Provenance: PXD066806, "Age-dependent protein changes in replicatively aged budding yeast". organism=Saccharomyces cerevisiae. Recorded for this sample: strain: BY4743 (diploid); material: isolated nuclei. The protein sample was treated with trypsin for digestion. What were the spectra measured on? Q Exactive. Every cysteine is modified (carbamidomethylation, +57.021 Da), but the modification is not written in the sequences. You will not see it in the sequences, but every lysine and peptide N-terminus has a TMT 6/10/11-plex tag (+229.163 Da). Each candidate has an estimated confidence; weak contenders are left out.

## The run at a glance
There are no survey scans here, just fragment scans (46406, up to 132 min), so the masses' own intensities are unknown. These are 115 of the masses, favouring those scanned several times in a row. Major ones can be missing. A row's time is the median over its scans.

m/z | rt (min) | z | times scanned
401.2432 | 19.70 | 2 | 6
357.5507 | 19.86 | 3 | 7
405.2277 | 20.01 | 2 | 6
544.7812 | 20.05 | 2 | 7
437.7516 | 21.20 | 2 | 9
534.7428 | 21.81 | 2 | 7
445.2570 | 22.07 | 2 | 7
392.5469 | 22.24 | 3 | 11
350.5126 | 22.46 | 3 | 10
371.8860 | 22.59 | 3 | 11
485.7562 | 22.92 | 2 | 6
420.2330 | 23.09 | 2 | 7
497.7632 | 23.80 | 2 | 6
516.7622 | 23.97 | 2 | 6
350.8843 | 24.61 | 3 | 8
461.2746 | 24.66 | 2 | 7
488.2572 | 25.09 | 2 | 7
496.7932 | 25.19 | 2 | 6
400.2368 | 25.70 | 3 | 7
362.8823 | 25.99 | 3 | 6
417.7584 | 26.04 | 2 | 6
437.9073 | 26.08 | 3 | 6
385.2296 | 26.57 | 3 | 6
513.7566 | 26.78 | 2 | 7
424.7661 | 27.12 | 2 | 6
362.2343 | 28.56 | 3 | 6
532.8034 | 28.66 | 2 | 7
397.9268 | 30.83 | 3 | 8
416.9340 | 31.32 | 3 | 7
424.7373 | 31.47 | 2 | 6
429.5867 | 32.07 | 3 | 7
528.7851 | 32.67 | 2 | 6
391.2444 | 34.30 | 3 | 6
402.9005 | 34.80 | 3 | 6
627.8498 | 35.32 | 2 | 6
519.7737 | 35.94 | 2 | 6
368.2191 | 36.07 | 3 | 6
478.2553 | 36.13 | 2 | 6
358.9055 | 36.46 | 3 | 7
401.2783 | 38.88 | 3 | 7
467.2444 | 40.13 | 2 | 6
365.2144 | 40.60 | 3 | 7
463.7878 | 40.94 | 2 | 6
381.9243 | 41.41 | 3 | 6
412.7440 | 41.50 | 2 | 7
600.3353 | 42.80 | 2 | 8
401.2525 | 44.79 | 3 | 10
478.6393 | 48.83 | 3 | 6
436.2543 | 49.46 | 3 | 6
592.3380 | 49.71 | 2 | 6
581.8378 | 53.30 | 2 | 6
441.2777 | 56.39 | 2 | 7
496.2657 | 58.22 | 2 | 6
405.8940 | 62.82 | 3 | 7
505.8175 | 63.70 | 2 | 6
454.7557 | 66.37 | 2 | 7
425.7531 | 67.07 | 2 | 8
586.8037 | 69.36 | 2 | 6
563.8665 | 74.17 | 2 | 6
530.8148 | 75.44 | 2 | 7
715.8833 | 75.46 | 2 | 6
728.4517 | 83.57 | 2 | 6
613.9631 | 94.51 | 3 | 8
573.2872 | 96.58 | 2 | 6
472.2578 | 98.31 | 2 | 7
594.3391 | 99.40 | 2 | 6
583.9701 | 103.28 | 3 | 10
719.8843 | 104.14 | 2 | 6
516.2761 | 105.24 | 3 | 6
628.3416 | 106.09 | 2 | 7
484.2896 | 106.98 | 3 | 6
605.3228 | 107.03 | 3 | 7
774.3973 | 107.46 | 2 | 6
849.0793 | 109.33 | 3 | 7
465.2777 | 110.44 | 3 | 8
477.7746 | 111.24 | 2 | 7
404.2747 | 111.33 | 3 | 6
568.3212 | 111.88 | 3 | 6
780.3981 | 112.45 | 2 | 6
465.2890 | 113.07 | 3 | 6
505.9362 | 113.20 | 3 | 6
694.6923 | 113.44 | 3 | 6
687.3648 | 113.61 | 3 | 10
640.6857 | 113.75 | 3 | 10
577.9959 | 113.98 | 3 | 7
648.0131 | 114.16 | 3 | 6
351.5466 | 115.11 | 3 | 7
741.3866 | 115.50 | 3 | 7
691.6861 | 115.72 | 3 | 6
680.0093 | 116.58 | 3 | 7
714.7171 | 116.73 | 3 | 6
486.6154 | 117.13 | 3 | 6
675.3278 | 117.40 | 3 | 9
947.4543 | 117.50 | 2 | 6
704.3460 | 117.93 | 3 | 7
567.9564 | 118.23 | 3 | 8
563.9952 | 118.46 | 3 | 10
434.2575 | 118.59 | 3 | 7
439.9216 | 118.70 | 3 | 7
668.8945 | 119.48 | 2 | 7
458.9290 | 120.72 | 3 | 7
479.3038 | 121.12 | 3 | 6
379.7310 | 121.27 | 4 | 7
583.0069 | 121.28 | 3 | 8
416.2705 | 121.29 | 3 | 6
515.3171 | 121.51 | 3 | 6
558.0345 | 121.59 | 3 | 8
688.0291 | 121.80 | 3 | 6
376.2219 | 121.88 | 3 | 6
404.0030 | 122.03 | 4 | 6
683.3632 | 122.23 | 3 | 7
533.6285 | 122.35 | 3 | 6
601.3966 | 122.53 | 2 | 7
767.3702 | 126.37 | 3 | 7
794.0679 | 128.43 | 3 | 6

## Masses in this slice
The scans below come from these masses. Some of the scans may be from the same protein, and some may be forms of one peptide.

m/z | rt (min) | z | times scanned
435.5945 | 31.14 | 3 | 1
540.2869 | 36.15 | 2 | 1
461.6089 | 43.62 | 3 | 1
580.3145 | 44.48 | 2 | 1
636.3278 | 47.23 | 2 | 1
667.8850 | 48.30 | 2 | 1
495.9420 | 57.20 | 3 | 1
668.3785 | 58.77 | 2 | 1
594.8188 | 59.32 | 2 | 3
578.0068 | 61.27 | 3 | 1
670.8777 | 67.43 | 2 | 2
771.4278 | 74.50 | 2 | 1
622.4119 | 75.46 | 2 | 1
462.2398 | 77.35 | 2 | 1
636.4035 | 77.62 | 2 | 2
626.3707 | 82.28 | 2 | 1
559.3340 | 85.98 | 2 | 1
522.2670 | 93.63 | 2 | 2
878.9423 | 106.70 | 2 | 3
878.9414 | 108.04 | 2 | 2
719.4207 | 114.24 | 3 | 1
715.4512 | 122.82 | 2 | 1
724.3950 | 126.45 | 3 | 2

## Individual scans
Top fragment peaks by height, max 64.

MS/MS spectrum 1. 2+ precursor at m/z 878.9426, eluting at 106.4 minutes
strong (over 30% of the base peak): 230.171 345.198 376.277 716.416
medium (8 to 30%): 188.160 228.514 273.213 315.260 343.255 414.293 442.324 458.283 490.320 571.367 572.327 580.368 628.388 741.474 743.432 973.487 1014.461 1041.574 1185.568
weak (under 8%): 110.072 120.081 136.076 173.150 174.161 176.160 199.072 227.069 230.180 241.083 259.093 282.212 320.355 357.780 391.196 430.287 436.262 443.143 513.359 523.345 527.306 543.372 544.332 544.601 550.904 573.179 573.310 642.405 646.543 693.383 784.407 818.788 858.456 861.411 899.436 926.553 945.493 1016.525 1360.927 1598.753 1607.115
Candidate: DINPDDDYGFK
How sure: high
Source protein: Fatty acid synthase subunit beta (FAS1, P07149)
Peak labels: {"tag ion": 230.171, "b1": 345.198, "y1": 376.277, "b3": 572.327, "b7": 1014.461, "y3": 580.368, "y4": 743.432, "b2": 458.283, "y6": 973.487, "y8": 1185.568, "a2": 430.287, "b6": 899.436, "b5": 784.407, "immonium Y": 136.076, "a3": 544.332, "y2": 523.345, "y5": 858.456, "immonium F": 120.081, "internal-PDDD": 443.143}

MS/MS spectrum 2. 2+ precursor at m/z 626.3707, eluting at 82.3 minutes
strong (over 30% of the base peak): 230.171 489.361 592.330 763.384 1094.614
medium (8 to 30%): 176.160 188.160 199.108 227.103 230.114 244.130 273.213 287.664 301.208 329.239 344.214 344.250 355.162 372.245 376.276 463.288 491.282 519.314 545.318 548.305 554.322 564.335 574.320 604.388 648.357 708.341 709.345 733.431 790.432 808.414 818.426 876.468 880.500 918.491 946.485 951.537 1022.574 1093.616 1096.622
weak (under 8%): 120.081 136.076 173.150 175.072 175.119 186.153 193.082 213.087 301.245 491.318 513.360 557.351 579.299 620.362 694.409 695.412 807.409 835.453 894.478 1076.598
Candidate: AAFEDLK
How sure: high
Source protein: Fatty acid synthase subunit beta (FAS1, P07149)
Peak labels: {"tag ion": 230.171, "b5": 763.384, "y2": 489.361, "b1": 301.208, "y1": 376.276, "b2": 372.245, "a1": 273.213, "y6": 951.537, "y3": 604.388, "b4": 648.357, "y5": 880.500, "b3": 519.314, "b6": 876.468, "a2": 344.250, "y4": 733.431, "immonium F": 120.081, "a3": 491.318, "a4": 620.362}

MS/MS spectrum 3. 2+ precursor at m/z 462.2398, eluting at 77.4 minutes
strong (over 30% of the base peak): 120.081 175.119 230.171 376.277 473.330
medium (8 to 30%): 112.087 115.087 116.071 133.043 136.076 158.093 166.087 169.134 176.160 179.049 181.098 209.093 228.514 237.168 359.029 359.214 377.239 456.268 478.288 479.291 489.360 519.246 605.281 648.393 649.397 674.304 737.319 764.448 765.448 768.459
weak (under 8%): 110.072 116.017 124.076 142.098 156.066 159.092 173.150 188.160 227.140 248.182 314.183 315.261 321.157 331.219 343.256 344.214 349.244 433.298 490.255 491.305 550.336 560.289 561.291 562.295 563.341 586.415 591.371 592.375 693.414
Candidate: no confident match

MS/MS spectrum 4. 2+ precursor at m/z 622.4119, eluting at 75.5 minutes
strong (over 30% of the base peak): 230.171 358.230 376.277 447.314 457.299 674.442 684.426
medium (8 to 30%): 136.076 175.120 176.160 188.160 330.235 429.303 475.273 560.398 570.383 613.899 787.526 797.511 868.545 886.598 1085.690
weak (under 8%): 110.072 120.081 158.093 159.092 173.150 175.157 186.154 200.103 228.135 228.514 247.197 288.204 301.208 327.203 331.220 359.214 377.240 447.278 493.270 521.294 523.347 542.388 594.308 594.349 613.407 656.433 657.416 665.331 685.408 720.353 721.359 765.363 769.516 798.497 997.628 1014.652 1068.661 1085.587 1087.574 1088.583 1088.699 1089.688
Candidate: QVINIAK
How sure: high
Source protein: Fatty acid synthase subunit beta (FAS1, P07149)
Peak labels: {"tag ion": 230.171, "b1": 358.230, "b2": 457.299, "b4": 684.426, "y1": 376.277, "y2": 447.314, "y4": 674.442, "b3": 570.383, "y5": 787.526, "a1": 330.235, "b5": 797.511, "y6": 886.598, "a2": 429.303, "y3": 560.398, "b6": 868.545, "precursor-NH3(2+)": 613.899, "a5": 769.516, "internal-IN": 228.135, "internal-VIN": 327.203, "y4-H2O": 656.433, "a3": 542.388, "precursor-H2O(2+)": 613.407, "y4-NH3": 657.416}

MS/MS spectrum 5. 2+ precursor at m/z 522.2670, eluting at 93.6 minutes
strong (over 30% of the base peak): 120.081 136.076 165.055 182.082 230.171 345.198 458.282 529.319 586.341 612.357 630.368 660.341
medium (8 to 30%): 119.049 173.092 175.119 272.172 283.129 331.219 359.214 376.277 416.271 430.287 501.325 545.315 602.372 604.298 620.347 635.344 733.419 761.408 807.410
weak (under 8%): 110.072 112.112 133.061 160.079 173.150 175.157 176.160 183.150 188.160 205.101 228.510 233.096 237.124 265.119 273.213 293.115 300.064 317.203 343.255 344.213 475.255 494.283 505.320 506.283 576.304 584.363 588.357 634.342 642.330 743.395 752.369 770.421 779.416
Candidate: DLATMTY
How sure: high
Source protein: Fatty acid synthase subunit beta (FAS1, P07149)
Peak labels: {"immonium Y": 136.076, "b4": 630.368, "b3": 529.319, "tag ion": 230.171, "y1": 182.082, "b2": 458.282, "b4-H2O": 612.357, "b1": 345.198, "a4": 602.372, "a2": 430.287, "y2": 283.129, "a3": 501.325, "b5": 761.408, "internal-AT": 173.092, "internal-TM": 233.096, "b5-H2O": 743.395, "y2-H2O": 265.119, "internal-TM-CO": 205.101, "a1": 317.203}

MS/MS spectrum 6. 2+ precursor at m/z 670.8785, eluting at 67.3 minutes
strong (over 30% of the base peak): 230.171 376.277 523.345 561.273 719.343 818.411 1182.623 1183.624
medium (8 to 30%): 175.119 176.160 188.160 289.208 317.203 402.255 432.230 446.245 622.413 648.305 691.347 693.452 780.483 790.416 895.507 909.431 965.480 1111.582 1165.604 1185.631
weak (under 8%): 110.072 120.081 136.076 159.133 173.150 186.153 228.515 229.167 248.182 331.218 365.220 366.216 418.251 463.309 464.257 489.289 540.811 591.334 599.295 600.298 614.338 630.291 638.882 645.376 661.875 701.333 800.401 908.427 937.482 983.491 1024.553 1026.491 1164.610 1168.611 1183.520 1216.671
Candidate: SEDSAVFK
How sure: high
Source protein: Fatty acid synthase subunit beta (FAS1, P07149)
Peak labels: {"tag ion": 230.171, "b3": 561.273, "b5": 719.343, "b6": 818.411, "y1": 376.277, "y2": 523.345, "y5": 780.483, "b4": 648.305, "a5": 691.347, "y3": 622.413, "b7": 965.480, "b1": 317.203, "a6": 790.416, "b2": 446.245, "y4": 693.452, "a1": 289.208, "y6": 895.507, "a2": 418.251, "precursor-H2O(2+)": 661.875, "immonium F": 120.081, "a7": 937.482, "b5-H2O": 701.333, "y7": 1024.553, "b6-H2O": 800.401, "b4-H2O": 630.291}

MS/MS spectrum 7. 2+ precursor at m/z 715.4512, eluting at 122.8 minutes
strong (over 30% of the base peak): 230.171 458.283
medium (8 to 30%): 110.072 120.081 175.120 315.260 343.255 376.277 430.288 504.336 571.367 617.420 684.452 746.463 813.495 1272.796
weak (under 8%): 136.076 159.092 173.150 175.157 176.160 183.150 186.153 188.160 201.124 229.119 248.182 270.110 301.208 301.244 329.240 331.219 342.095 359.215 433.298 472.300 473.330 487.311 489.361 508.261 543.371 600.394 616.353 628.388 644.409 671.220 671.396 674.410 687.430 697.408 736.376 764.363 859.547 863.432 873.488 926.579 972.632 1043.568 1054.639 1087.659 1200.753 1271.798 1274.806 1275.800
Candidate: IDIIELQK
How sure: high
Source protein: Fatty acid synthase subunit beta (FAS1, P07149)
Peak labels: {"tag ion": 230.171, "b2": 458.283, "y1": 376.277, "b5": 813.495, "b3": 571.367, "b4": 684.452, "y3": 617.420, "a1": 315.260, "y2": 504.336, "b1": 343.255, "y4": 746.463, "a2": 430.288, "y6": 972.632, "y7": 1087.659, "y5": 859.547, "b6": 926.579, "y3-NH3": 600.394, "b7": 1054.639, "y2-NH3": 487.311, "a3": 543.371}

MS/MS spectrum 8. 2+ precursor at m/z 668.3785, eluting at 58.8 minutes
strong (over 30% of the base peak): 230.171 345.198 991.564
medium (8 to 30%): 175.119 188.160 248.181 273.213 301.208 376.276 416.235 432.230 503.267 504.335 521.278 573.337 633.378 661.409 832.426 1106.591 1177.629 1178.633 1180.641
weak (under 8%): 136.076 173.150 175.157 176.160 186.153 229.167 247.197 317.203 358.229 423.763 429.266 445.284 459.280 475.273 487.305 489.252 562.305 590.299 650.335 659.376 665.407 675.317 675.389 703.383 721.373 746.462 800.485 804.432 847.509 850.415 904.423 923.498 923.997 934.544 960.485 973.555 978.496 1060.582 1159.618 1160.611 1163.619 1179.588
Candidate: N(deam)GSTLEQK
How sure: high
Source protein: Fatty acid synthase subunit beta (FAS1, P07149)
Peak labels: {"tag ion": 230.171, "b1": 345.198, "y7": 991.564, "y1": 376.276, "y2": 504.335, "b6": 832.426, "y3": 633.378, "b5": 703.383, "y4": 746.462, "b7": 960.485, "b4": 590.299, "precursor-H2O(2+)": 659.376, "y2-NH3": 487.305, "a5": 675.389, "a6": 804.432, "y7-H2O": 973.555, "b3": 489.252, "y6": 934.544, "y5": 847.509, "a1": 317.203, "a4": 562.305}

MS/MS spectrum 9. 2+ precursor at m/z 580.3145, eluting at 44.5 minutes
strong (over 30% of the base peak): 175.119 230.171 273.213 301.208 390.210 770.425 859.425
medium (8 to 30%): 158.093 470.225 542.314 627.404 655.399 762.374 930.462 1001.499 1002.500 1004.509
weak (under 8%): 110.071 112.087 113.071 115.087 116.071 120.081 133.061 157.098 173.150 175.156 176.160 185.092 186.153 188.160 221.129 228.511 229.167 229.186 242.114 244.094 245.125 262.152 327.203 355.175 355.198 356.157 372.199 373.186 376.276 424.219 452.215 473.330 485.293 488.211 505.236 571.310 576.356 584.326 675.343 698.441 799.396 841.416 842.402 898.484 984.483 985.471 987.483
Candidate: APSGLDQSR
How sure: high
Source protein: Fatty acid synthase subunit beta (FAS1, P07149)
Peak labels: {"tag ion": 230.171, "y3": 390.210, "b1": 301.208, "y8": 859.425, "a1": 273.213, "y1": 175.119, "b6": 770.425, "b4": 542.314, "y1-NH3": 158.093, "internal-PSGLD": 470.225, "b5": 655.399, "a5": 627.404, "y7": 762.374, "immonium R-NH3": 112.087, "y2-NH3": 245.125, "y8-NH3": 842.402, "y6": 675.343, "y3-H2O": 372.199, "internal-PS": 185.092, "y3-NH3": 373.186, "b3": 485.293, "y2": 262.152, "b7": 898.484, "internal-PSG": 242.114, "internal-PSGL": 355.198, "y4-NH3": 488.211, "y8-H2O": 841.416, "internal-DQ": 244.094, "precursor-H2O(2+)": 571.310, "y4": 505.236, "internal-PS-CO": 157.098}

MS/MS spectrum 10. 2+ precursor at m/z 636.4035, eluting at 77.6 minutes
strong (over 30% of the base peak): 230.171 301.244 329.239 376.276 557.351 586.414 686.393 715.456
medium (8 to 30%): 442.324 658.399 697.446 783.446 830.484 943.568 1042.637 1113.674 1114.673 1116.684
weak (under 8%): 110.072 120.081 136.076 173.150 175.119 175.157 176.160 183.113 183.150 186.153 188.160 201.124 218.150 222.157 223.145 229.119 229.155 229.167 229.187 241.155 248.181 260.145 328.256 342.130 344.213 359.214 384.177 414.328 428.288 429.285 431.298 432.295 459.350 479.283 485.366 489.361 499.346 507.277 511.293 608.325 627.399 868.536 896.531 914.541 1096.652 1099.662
Candidate: VIDEPIK
How sure: high
Source protein: Fatty acid synthase subunit beta (FAS1, P07149)
Peak labels: {"tag ion": 230.171, "b3": 557.351, "y3": 586.414, "b1": 329.239, "y1": 376.276, "b4": 686.393, "a1": 301.244, "y4": 715.456, "y6": 943.568, "y5": 830.484, "y4-H2O": 697.446, "b2": 442.324, "a4": 658.399, "b5": 783.446, "b6": 896.531, "y2": 489.361, "a6": 868.536, "a2": 414.328, "internal-ID": 229.119, "precursor-H2O(2+)": 627.399, "internal-DEP": 342.130, "internal-ID-CO": 201.124}

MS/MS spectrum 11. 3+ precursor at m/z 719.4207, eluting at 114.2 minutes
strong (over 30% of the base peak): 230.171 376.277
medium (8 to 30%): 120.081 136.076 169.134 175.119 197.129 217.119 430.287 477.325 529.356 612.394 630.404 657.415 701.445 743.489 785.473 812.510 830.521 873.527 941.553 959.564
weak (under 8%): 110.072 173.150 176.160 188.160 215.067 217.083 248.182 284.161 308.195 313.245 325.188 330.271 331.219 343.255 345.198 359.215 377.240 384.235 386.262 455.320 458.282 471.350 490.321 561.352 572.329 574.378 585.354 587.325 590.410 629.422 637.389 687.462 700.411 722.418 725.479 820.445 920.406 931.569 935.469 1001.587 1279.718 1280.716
Candidate: TVVTLSEPVQGELKPT
How sure: high
Source protein: Fatty acid synthase subunit beta (FAS1, P07149)
Peak labels: {"tag ion": 230.171, "b4": 630.404, "b3": 529.356, "b7": 959.564, "y2": 217.119, "b7-H2O": 941.553, "internal-GELK": 657.415, "b2": 430.287, "b6-H2O": 812.510, "b6": 830.521, "b5": 743.489, "y6": 873.527, "b4-H2O": 612.394, "b1": 331.219, "internal-PVQ": 325.188, "b5-H2O": 725.479, "y4": 687.462, "y7": 1001.587, "a7": 931.569, "y3": 574.378}

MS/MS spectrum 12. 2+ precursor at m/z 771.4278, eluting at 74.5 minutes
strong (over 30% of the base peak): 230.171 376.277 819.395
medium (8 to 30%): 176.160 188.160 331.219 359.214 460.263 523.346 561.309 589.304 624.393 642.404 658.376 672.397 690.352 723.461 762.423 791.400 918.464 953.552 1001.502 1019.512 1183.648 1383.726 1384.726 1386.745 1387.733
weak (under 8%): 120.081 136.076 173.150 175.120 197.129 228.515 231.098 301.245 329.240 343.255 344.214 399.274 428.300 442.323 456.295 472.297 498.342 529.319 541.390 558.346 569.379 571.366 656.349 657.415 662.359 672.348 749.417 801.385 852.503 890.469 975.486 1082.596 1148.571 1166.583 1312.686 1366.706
Candidate: ETETEVTFK
How sure: high
Source protein: Fatty acid synthase subunit beta (FAS1, P07149)
Peak labels: {"tag ion": 230.171, "b5": 819.395, "y1": 376.277, "b1": 359.214, "y3": 624.393, "b6": 918.464, "y2": 523.346, "a1": 331.219, "b3": 589.304, "y4": 723.461, "b7": 1019.512, "b4": 690.352, "a5": 791.400, "b2": 460.263, "y6": 953.552, "precursor-H2O(2+)": 762.423, "b7-H2O": 1001.502, "a3": 561.309, "y8": 1183.648, "b5-H2O": 801.385, "y5": 852.503, "b4-H2O": 672.348, "internal-TE": 231.098, "y7": 1082.596, "b8-H2O": 1148.571, "a6": 890.469, "immonium F": 120.081, "b8": 1166.583, "a4": 662.359}

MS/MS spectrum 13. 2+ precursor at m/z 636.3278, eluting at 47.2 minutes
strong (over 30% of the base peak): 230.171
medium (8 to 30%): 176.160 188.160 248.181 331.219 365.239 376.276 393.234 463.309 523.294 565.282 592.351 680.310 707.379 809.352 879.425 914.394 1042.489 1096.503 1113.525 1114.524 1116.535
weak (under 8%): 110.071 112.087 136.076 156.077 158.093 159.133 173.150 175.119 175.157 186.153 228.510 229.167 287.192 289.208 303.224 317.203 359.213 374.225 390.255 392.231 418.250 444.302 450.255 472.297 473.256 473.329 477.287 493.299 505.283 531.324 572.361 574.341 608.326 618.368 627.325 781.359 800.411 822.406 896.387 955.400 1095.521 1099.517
Candidate: YGDDESK
How sure: high
Source protein: Fatty acid synthase subunit beta (FAS1, P07149)
Peak labels: {"tag ion": 230.171, "b4": 680.310, "b3": 565.282, "y1": 376.276, "y3": 592.351, "y6": 879.425, "b1": 393.234, "y4": 707.379, "y2": 463.309, "a1": 365.239, "b5": 809.352, "immonium Y": 136.076, "b2": 450.255, "y5": 822.406, "b6": 896.387, "a5": 781.359, "y3-H2O": 574.341, "precursor-H2O(2+)": 627.325}

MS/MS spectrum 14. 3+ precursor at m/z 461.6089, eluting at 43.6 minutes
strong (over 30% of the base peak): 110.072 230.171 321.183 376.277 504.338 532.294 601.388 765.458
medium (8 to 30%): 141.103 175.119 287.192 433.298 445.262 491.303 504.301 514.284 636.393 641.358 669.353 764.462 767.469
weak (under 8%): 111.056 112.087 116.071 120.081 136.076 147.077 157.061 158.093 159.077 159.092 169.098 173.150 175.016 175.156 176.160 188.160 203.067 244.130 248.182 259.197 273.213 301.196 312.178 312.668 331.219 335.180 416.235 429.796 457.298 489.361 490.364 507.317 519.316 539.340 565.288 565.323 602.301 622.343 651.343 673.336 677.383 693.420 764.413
Candidate: TNSHLPAGK
How sure: high
Source protein: Fatty acid synthase subunit beta (FAS1, P07149)
Peak labels: {"immonium H": 110.072, "tag ion": 230.171, "b3": 532.294, "y4": 601.388, "y1": 376.277, "y3": 504.338, "y2": 433.298, "a3": 504.301, "b2": 445.262, "b4": 669.353, "a4": 641.358, "internal-PA-CO": 141.103, "b3-H2O": 514.284, "b4(2+)": 335.180, "y4(2+)": 301.196, "b1": 331.219, "internal-PA": 169.098, "b4-H2O": 651.343}

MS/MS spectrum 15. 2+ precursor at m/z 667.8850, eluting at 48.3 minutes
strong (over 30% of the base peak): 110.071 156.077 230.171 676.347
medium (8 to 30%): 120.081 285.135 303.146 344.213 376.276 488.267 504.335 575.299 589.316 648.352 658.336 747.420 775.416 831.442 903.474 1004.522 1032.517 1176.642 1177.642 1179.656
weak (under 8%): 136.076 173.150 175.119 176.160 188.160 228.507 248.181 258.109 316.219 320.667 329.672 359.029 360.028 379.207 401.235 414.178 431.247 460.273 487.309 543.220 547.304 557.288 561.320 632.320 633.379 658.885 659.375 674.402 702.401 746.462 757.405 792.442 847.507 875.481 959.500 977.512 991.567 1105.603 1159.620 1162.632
Against scan 8, the neutral mass is about 0.99 Da lighter. The peaks in common include scan 8's y1, y2, y3, y4, y5 and y7. Moved by the same mass: scan 8's b1 to 344.213, b3 to 488.267, b4 to 589.316, b5 to 702.401, b6 to 831.442.
Candidate: NGSTLEQK
How sure: high
Source protein: Fatty acid synthase subunit beta (FAS1, P07149)
Peak labels: {"tag ion": 230.171, "y1": 376.276, "y2": 504.335, "b3": 488.267, "b6": 831.442, "b4": 589.316, "b1": 344.213, "b5": 702.401, "precursor-NH3(2+)": 659.375, "y3": 633.379, "b7": 959.500, "y4": 746.462, "y7": 991.567, "precursor-H2O(2+)": 658.885, "a1": 316.219, "b2": 401.235, "a5": 674.402, "a4": 561.320, "a3": 460.273, "y5": 847.507, "y2-NH3": 487.309}

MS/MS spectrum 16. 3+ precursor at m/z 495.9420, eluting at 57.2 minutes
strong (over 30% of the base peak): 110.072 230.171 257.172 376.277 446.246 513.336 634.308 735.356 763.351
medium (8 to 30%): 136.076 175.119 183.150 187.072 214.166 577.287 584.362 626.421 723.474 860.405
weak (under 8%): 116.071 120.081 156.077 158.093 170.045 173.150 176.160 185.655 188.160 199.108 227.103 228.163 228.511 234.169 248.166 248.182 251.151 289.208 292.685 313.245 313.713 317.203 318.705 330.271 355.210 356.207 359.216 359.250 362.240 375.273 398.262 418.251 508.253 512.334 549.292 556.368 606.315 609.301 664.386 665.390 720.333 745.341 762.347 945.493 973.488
Candidate: SEMGEPIHK
How sure: high
Source protein: Fatty acid synthase subunit beta (FAS1, P07149)
Peak labels: {"b5": 763.351, "y2": 513.336, "y1": 376.277, "immonium H": 110.072, "y2(2+)": 257.172, "tag ion": 230.171, "b4": 634.308, "a5": 735.356, "b2": 446.246, "b3": 577.287, "b6": 860.405, "y4": 723.474, "y3": 626.421, "internal-GE": 187.072, "a7": 945.493, "a2": 418.251, "a3": 549.292, "b1": 317.203, "b7": 973.488, "y4(2+)": 362.240, "b5-H2O": 745.341, "y3(2+)": 313.713, "a4": 606.315, "internal-EP-CO": 199.108, "a1": 289.208, "internal-EP": 227.103, "internal-IH": 251.151, "y1-NH3": 359.250}

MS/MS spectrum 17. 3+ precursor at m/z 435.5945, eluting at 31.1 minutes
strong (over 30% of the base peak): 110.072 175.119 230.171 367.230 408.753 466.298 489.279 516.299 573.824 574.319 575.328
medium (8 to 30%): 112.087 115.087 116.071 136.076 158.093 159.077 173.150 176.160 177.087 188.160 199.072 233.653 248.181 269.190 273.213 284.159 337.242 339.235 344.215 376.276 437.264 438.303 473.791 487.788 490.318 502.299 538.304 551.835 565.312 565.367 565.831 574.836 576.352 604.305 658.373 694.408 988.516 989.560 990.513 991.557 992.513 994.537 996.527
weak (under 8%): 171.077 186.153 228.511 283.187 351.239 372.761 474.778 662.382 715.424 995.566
Candidate: NKDGTGVR
How sure: high
Source protein: Fatty acid synthase subunit beta (FAS1, P07149)
Peak labels: {"tag ion": 230.171, "y1": 175.119, "b6(2+)": 516.299, "y5": 489.279, "b3(2+)": 408.753, "y1-NH3": 158.093, "b5(2+)": 487.788, "immonium R-NH3": 112.087, "b1": 344.215, "b4(2+)": 437.264, "y6": 604.305, "b7(2+)": 565.831, "b2(2+)": 351.239}

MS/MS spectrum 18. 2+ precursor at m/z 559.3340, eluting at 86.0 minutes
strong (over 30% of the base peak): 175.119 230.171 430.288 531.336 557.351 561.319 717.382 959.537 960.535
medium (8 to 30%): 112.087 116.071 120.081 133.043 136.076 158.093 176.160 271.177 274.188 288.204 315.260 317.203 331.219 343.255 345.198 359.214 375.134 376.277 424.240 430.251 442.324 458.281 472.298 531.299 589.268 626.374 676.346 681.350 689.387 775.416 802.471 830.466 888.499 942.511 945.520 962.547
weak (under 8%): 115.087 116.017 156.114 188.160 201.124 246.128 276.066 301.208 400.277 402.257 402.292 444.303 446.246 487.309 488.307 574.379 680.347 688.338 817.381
Candidate: IVDCIIR
How sure: fairly high
Source protein: Fatty acid synthase subunit beta (FAS1, P07149)
Peak labels: {"tag ion": 230.171, "y1": 175.119, "y4": 561.319, "b3": 557.351, "b4": 717.382, "b1": 343.255, "b5": 830.466, "y6": 775.416, "a4": 689.387, "y1-NH3": 158.093, "a1": 315.260, "immonium C(cam)": 133.043, "y2-NH3": 271.177, "y2": 288.204, "internal-VDC": 375.134, "a5": 802.471, "b2": 442.324, "y5": 676.346, "immonium R-NH3": 112.087}

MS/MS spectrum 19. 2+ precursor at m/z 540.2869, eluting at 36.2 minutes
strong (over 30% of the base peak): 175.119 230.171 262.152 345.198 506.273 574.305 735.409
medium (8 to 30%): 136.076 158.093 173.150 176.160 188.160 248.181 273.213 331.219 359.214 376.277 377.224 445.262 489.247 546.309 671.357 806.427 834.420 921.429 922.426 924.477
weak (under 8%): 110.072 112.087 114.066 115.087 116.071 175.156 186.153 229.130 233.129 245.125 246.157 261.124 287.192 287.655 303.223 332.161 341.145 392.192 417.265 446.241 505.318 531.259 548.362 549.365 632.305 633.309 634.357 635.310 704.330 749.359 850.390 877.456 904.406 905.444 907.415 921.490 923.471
Candidate: TNEPYAR
How sure: high
Source protein: Fatty acid synthase subunit beta (FAS1, P07149)
Peak labels: {"tag ion": 230.171, "b3": 574.305, "y1": 175.119, "y4": 506.273, "b1": 331.219, "a3": 546.309, "y1-NH3": 158.093, "b2": 445.262, "y4-NH3": 489.247, "b5": 834.420, "a5": 806.427, "immonium Y": 136.076, "b4": 671.357, "y2-NH3": 229.130, "immonium R-NH3": 112.087, "y6": 749.359, "y4-NH3(2+)": 245.125, "internal-PYA": 332.161, "y2": 246.157, "a1": 303.223, "y5": 635.310, "y3-NH3": 392.192, "internal-NEP": 341.145, "a2": 417.265}

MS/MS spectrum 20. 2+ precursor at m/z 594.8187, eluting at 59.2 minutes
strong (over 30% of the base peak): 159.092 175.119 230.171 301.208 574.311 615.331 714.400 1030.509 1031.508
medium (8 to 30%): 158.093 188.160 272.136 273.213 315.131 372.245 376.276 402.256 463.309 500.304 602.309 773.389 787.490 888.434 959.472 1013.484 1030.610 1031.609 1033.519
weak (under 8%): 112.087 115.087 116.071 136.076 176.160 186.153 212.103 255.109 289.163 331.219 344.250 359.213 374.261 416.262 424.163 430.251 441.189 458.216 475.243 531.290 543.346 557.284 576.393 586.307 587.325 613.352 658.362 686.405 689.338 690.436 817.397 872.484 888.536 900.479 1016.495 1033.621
Candidate: AAQDVWNR
How sure: high
Source protein: Fatty acid synthase subunit beta (FAS1, P07149)
Peak labels: {"b4": 615.331, "tag ion": 230.171, "y4": 574.311, "y1": 175.119, "immonium W": 159.092, "b1": 301.208, "b5": 714.400, "a1": 273.213, "y2-NH3": 272.136, "y7": 888.434, "b2": 372.245, "b3": 500.304, "y1-NH3": 158.093, "internal-AQD": 315.131, "y3-NH3": 458.216, "immonium R-NH3": 112.087, "y3": 475.243, "y5": 689.338, "a5": 686.405, "precursor-NH3(2+)": 586.307, "b6": 900.479, "a2": 344.250, "y2": 289.163, "y4-NH3": 557.284, "y6": 817.397, "a6": 872.484}

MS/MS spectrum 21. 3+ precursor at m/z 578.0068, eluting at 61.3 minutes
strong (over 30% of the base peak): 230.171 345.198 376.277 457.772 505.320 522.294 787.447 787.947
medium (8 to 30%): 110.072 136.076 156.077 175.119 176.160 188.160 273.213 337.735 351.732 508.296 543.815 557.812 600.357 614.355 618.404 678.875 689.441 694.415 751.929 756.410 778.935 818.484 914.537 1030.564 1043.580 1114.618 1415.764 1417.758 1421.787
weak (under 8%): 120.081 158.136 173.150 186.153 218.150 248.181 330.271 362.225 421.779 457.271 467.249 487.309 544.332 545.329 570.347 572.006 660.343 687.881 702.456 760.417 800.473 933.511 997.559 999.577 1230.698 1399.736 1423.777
Candidate: DKPDEAIEK
How sure: high
Source protein: Fatty acid synthase subunit beta (FAS1, P07149)
Peak labels: {"tag ion": 230.171, "b4(2+)": 457.772, "b5(2+)": 522.294, "b1": 345.198, "y2": 505.320, "y1": 376.277, "y8(2+)": 694.415, "b6(2+)": 557.812, "y5": 818.484, "y7": 1030.564, "y4": 689.441, "y3": 618.404, "b2(2+)": 351.732, "b7(2+)": 614.355, "b8(2+)": 678.875, "b6": 1114.618, "b5": 1043.580, "b4": 914.537, "y2-H2O": 487.309, "y6": 933.511, "y5-H2O": 800.473, "b2": 702.456, "precursor-H2O(3+)": 572.006, "internal-KPD": 570.347}

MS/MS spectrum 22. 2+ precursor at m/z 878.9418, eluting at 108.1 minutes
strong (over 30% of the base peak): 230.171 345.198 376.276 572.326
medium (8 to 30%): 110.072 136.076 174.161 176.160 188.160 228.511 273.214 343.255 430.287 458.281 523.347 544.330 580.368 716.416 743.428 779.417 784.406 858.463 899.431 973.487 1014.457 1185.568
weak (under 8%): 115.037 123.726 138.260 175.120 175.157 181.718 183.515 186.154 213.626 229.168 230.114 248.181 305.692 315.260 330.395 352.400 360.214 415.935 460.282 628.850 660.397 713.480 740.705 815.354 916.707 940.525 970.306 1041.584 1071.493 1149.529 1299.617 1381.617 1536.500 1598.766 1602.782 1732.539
Same precursor as scan 1, but 2 min later. The peaks in common include that scan's b7, y1, y2, y3, y4, y5, y6 and y8.
Candidate: DINPDDDYGFK
How sure: high
Source protein: Fatty acid synthase subunit beta (FAS1, P07149)
Peak labels: {"tag ion": 230.171, "b1": 345.198, "b3": 572.326, "y1": 376.276, "y4": 743.428, "y3": 580.368, "b2": 458.281, "y8": 1185.568, "a2": 430.287, "b7": 1014.457, "b5": 784.406, "a3": 544.330, "y6": 973.487, "immonium Y": 136.076, "b6": 899.431, "y5": 858.463, "y2": 523.347, "b10": 1381.617, "y7-NH3": 1071.493, "y9": 1299.617}

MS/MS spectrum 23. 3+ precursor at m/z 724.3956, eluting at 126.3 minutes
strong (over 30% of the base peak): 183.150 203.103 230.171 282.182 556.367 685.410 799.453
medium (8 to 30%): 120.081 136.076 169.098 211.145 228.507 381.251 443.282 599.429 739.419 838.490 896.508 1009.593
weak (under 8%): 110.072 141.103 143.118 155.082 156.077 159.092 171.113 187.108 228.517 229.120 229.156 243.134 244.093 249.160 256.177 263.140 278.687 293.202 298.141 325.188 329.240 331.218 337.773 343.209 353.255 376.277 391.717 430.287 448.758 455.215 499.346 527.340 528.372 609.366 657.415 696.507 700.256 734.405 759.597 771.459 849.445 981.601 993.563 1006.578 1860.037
Candidate: VNLENPIPIAVLDSYTPS
How sure: fairly high
Source protein: Fatty acid synthase subunit beta (FAS1, P07149)
Peak labels: {"b5": 799.453, "y2": 203.103, "internal-PI-CO": 183.150, "b4": 685.410, "internal-PIA": 282.182, "tag ion": 230.171, "b3": 556.367, "immonium Y": 136.076, "internal-PI": 211.145, "b2": 443.282, "b7": 1009.593, "internal-PIAV": 381.251, "b6": 896.508, "a5": 771.459, "a3": 528.372, "internal-AV-CO": 143.118, "a7": 981.601, "internal-AV": 171.113, "b1": 329.240, "internal-LD": 229.120, "a4": 657.415, "internal-LE": 243.134, "internal-PIAVLD": 609.366, "internal-NPI": 325.188, "internal-EN": 244.093}

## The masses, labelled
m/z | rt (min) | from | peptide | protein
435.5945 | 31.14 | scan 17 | NKDGTGVR | FAS1
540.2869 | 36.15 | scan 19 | TNEPYAR | FAS1
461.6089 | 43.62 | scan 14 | TNSHLPAGK | FAS1
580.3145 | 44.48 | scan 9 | APSGLDQSR | FAS1
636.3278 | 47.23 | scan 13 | YGDDESK | FAS1
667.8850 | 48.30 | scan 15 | NGSTLEQK | FAS1
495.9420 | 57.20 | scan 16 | SEMGEPIHK | FAS1
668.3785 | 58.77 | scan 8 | N(deam)GSTLEQK | FAS1
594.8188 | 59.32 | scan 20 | AAQDVWNR | FAS1
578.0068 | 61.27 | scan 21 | DKPDEAIEK | FAS1
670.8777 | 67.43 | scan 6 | SEDSAVFK | FAS1
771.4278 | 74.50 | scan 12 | ETETEVTFK | FAS1
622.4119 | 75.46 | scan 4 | QVINIAK | FAS1
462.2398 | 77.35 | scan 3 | unknown | -
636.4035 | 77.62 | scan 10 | VIDEPIK | FAS1
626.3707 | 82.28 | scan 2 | AAFEDLK | FAS1
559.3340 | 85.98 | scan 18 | IVDCIIR | FAS1
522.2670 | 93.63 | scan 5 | DLATMTY | FAS1
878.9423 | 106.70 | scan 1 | DINPDDDYGFK | FAS1
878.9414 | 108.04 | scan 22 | DINPDDDYGFK | FAS1
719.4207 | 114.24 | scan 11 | TVVTLSEPVQGELKPT | FAS1
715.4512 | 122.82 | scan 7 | IDIIELQK | FAS1
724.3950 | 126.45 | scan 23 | VNLENPIPIAVLDSYTPS | FAS1

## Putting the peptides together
- Scans 1, 2, 4, 5, 6, 7, 8, 9, 10, 11, 12, 13, 14, 15, 16, 17, 18, 19, 20, 21, 22 and 23: 20 peptides of Fatty acid synthase subunit beta (FAS1, P07149). These scans cover residues 356-364, 398-406, 479-485, 519-526, 534-544, 715-721, 848-856, 913-919, 974-982, 1065-1071, 1090-1096, 1121-1128, 1193-1208, 1467-1475, 1523-1555, 1686-1693, 1787-1793 and 1922-1929 of its 2051 residues.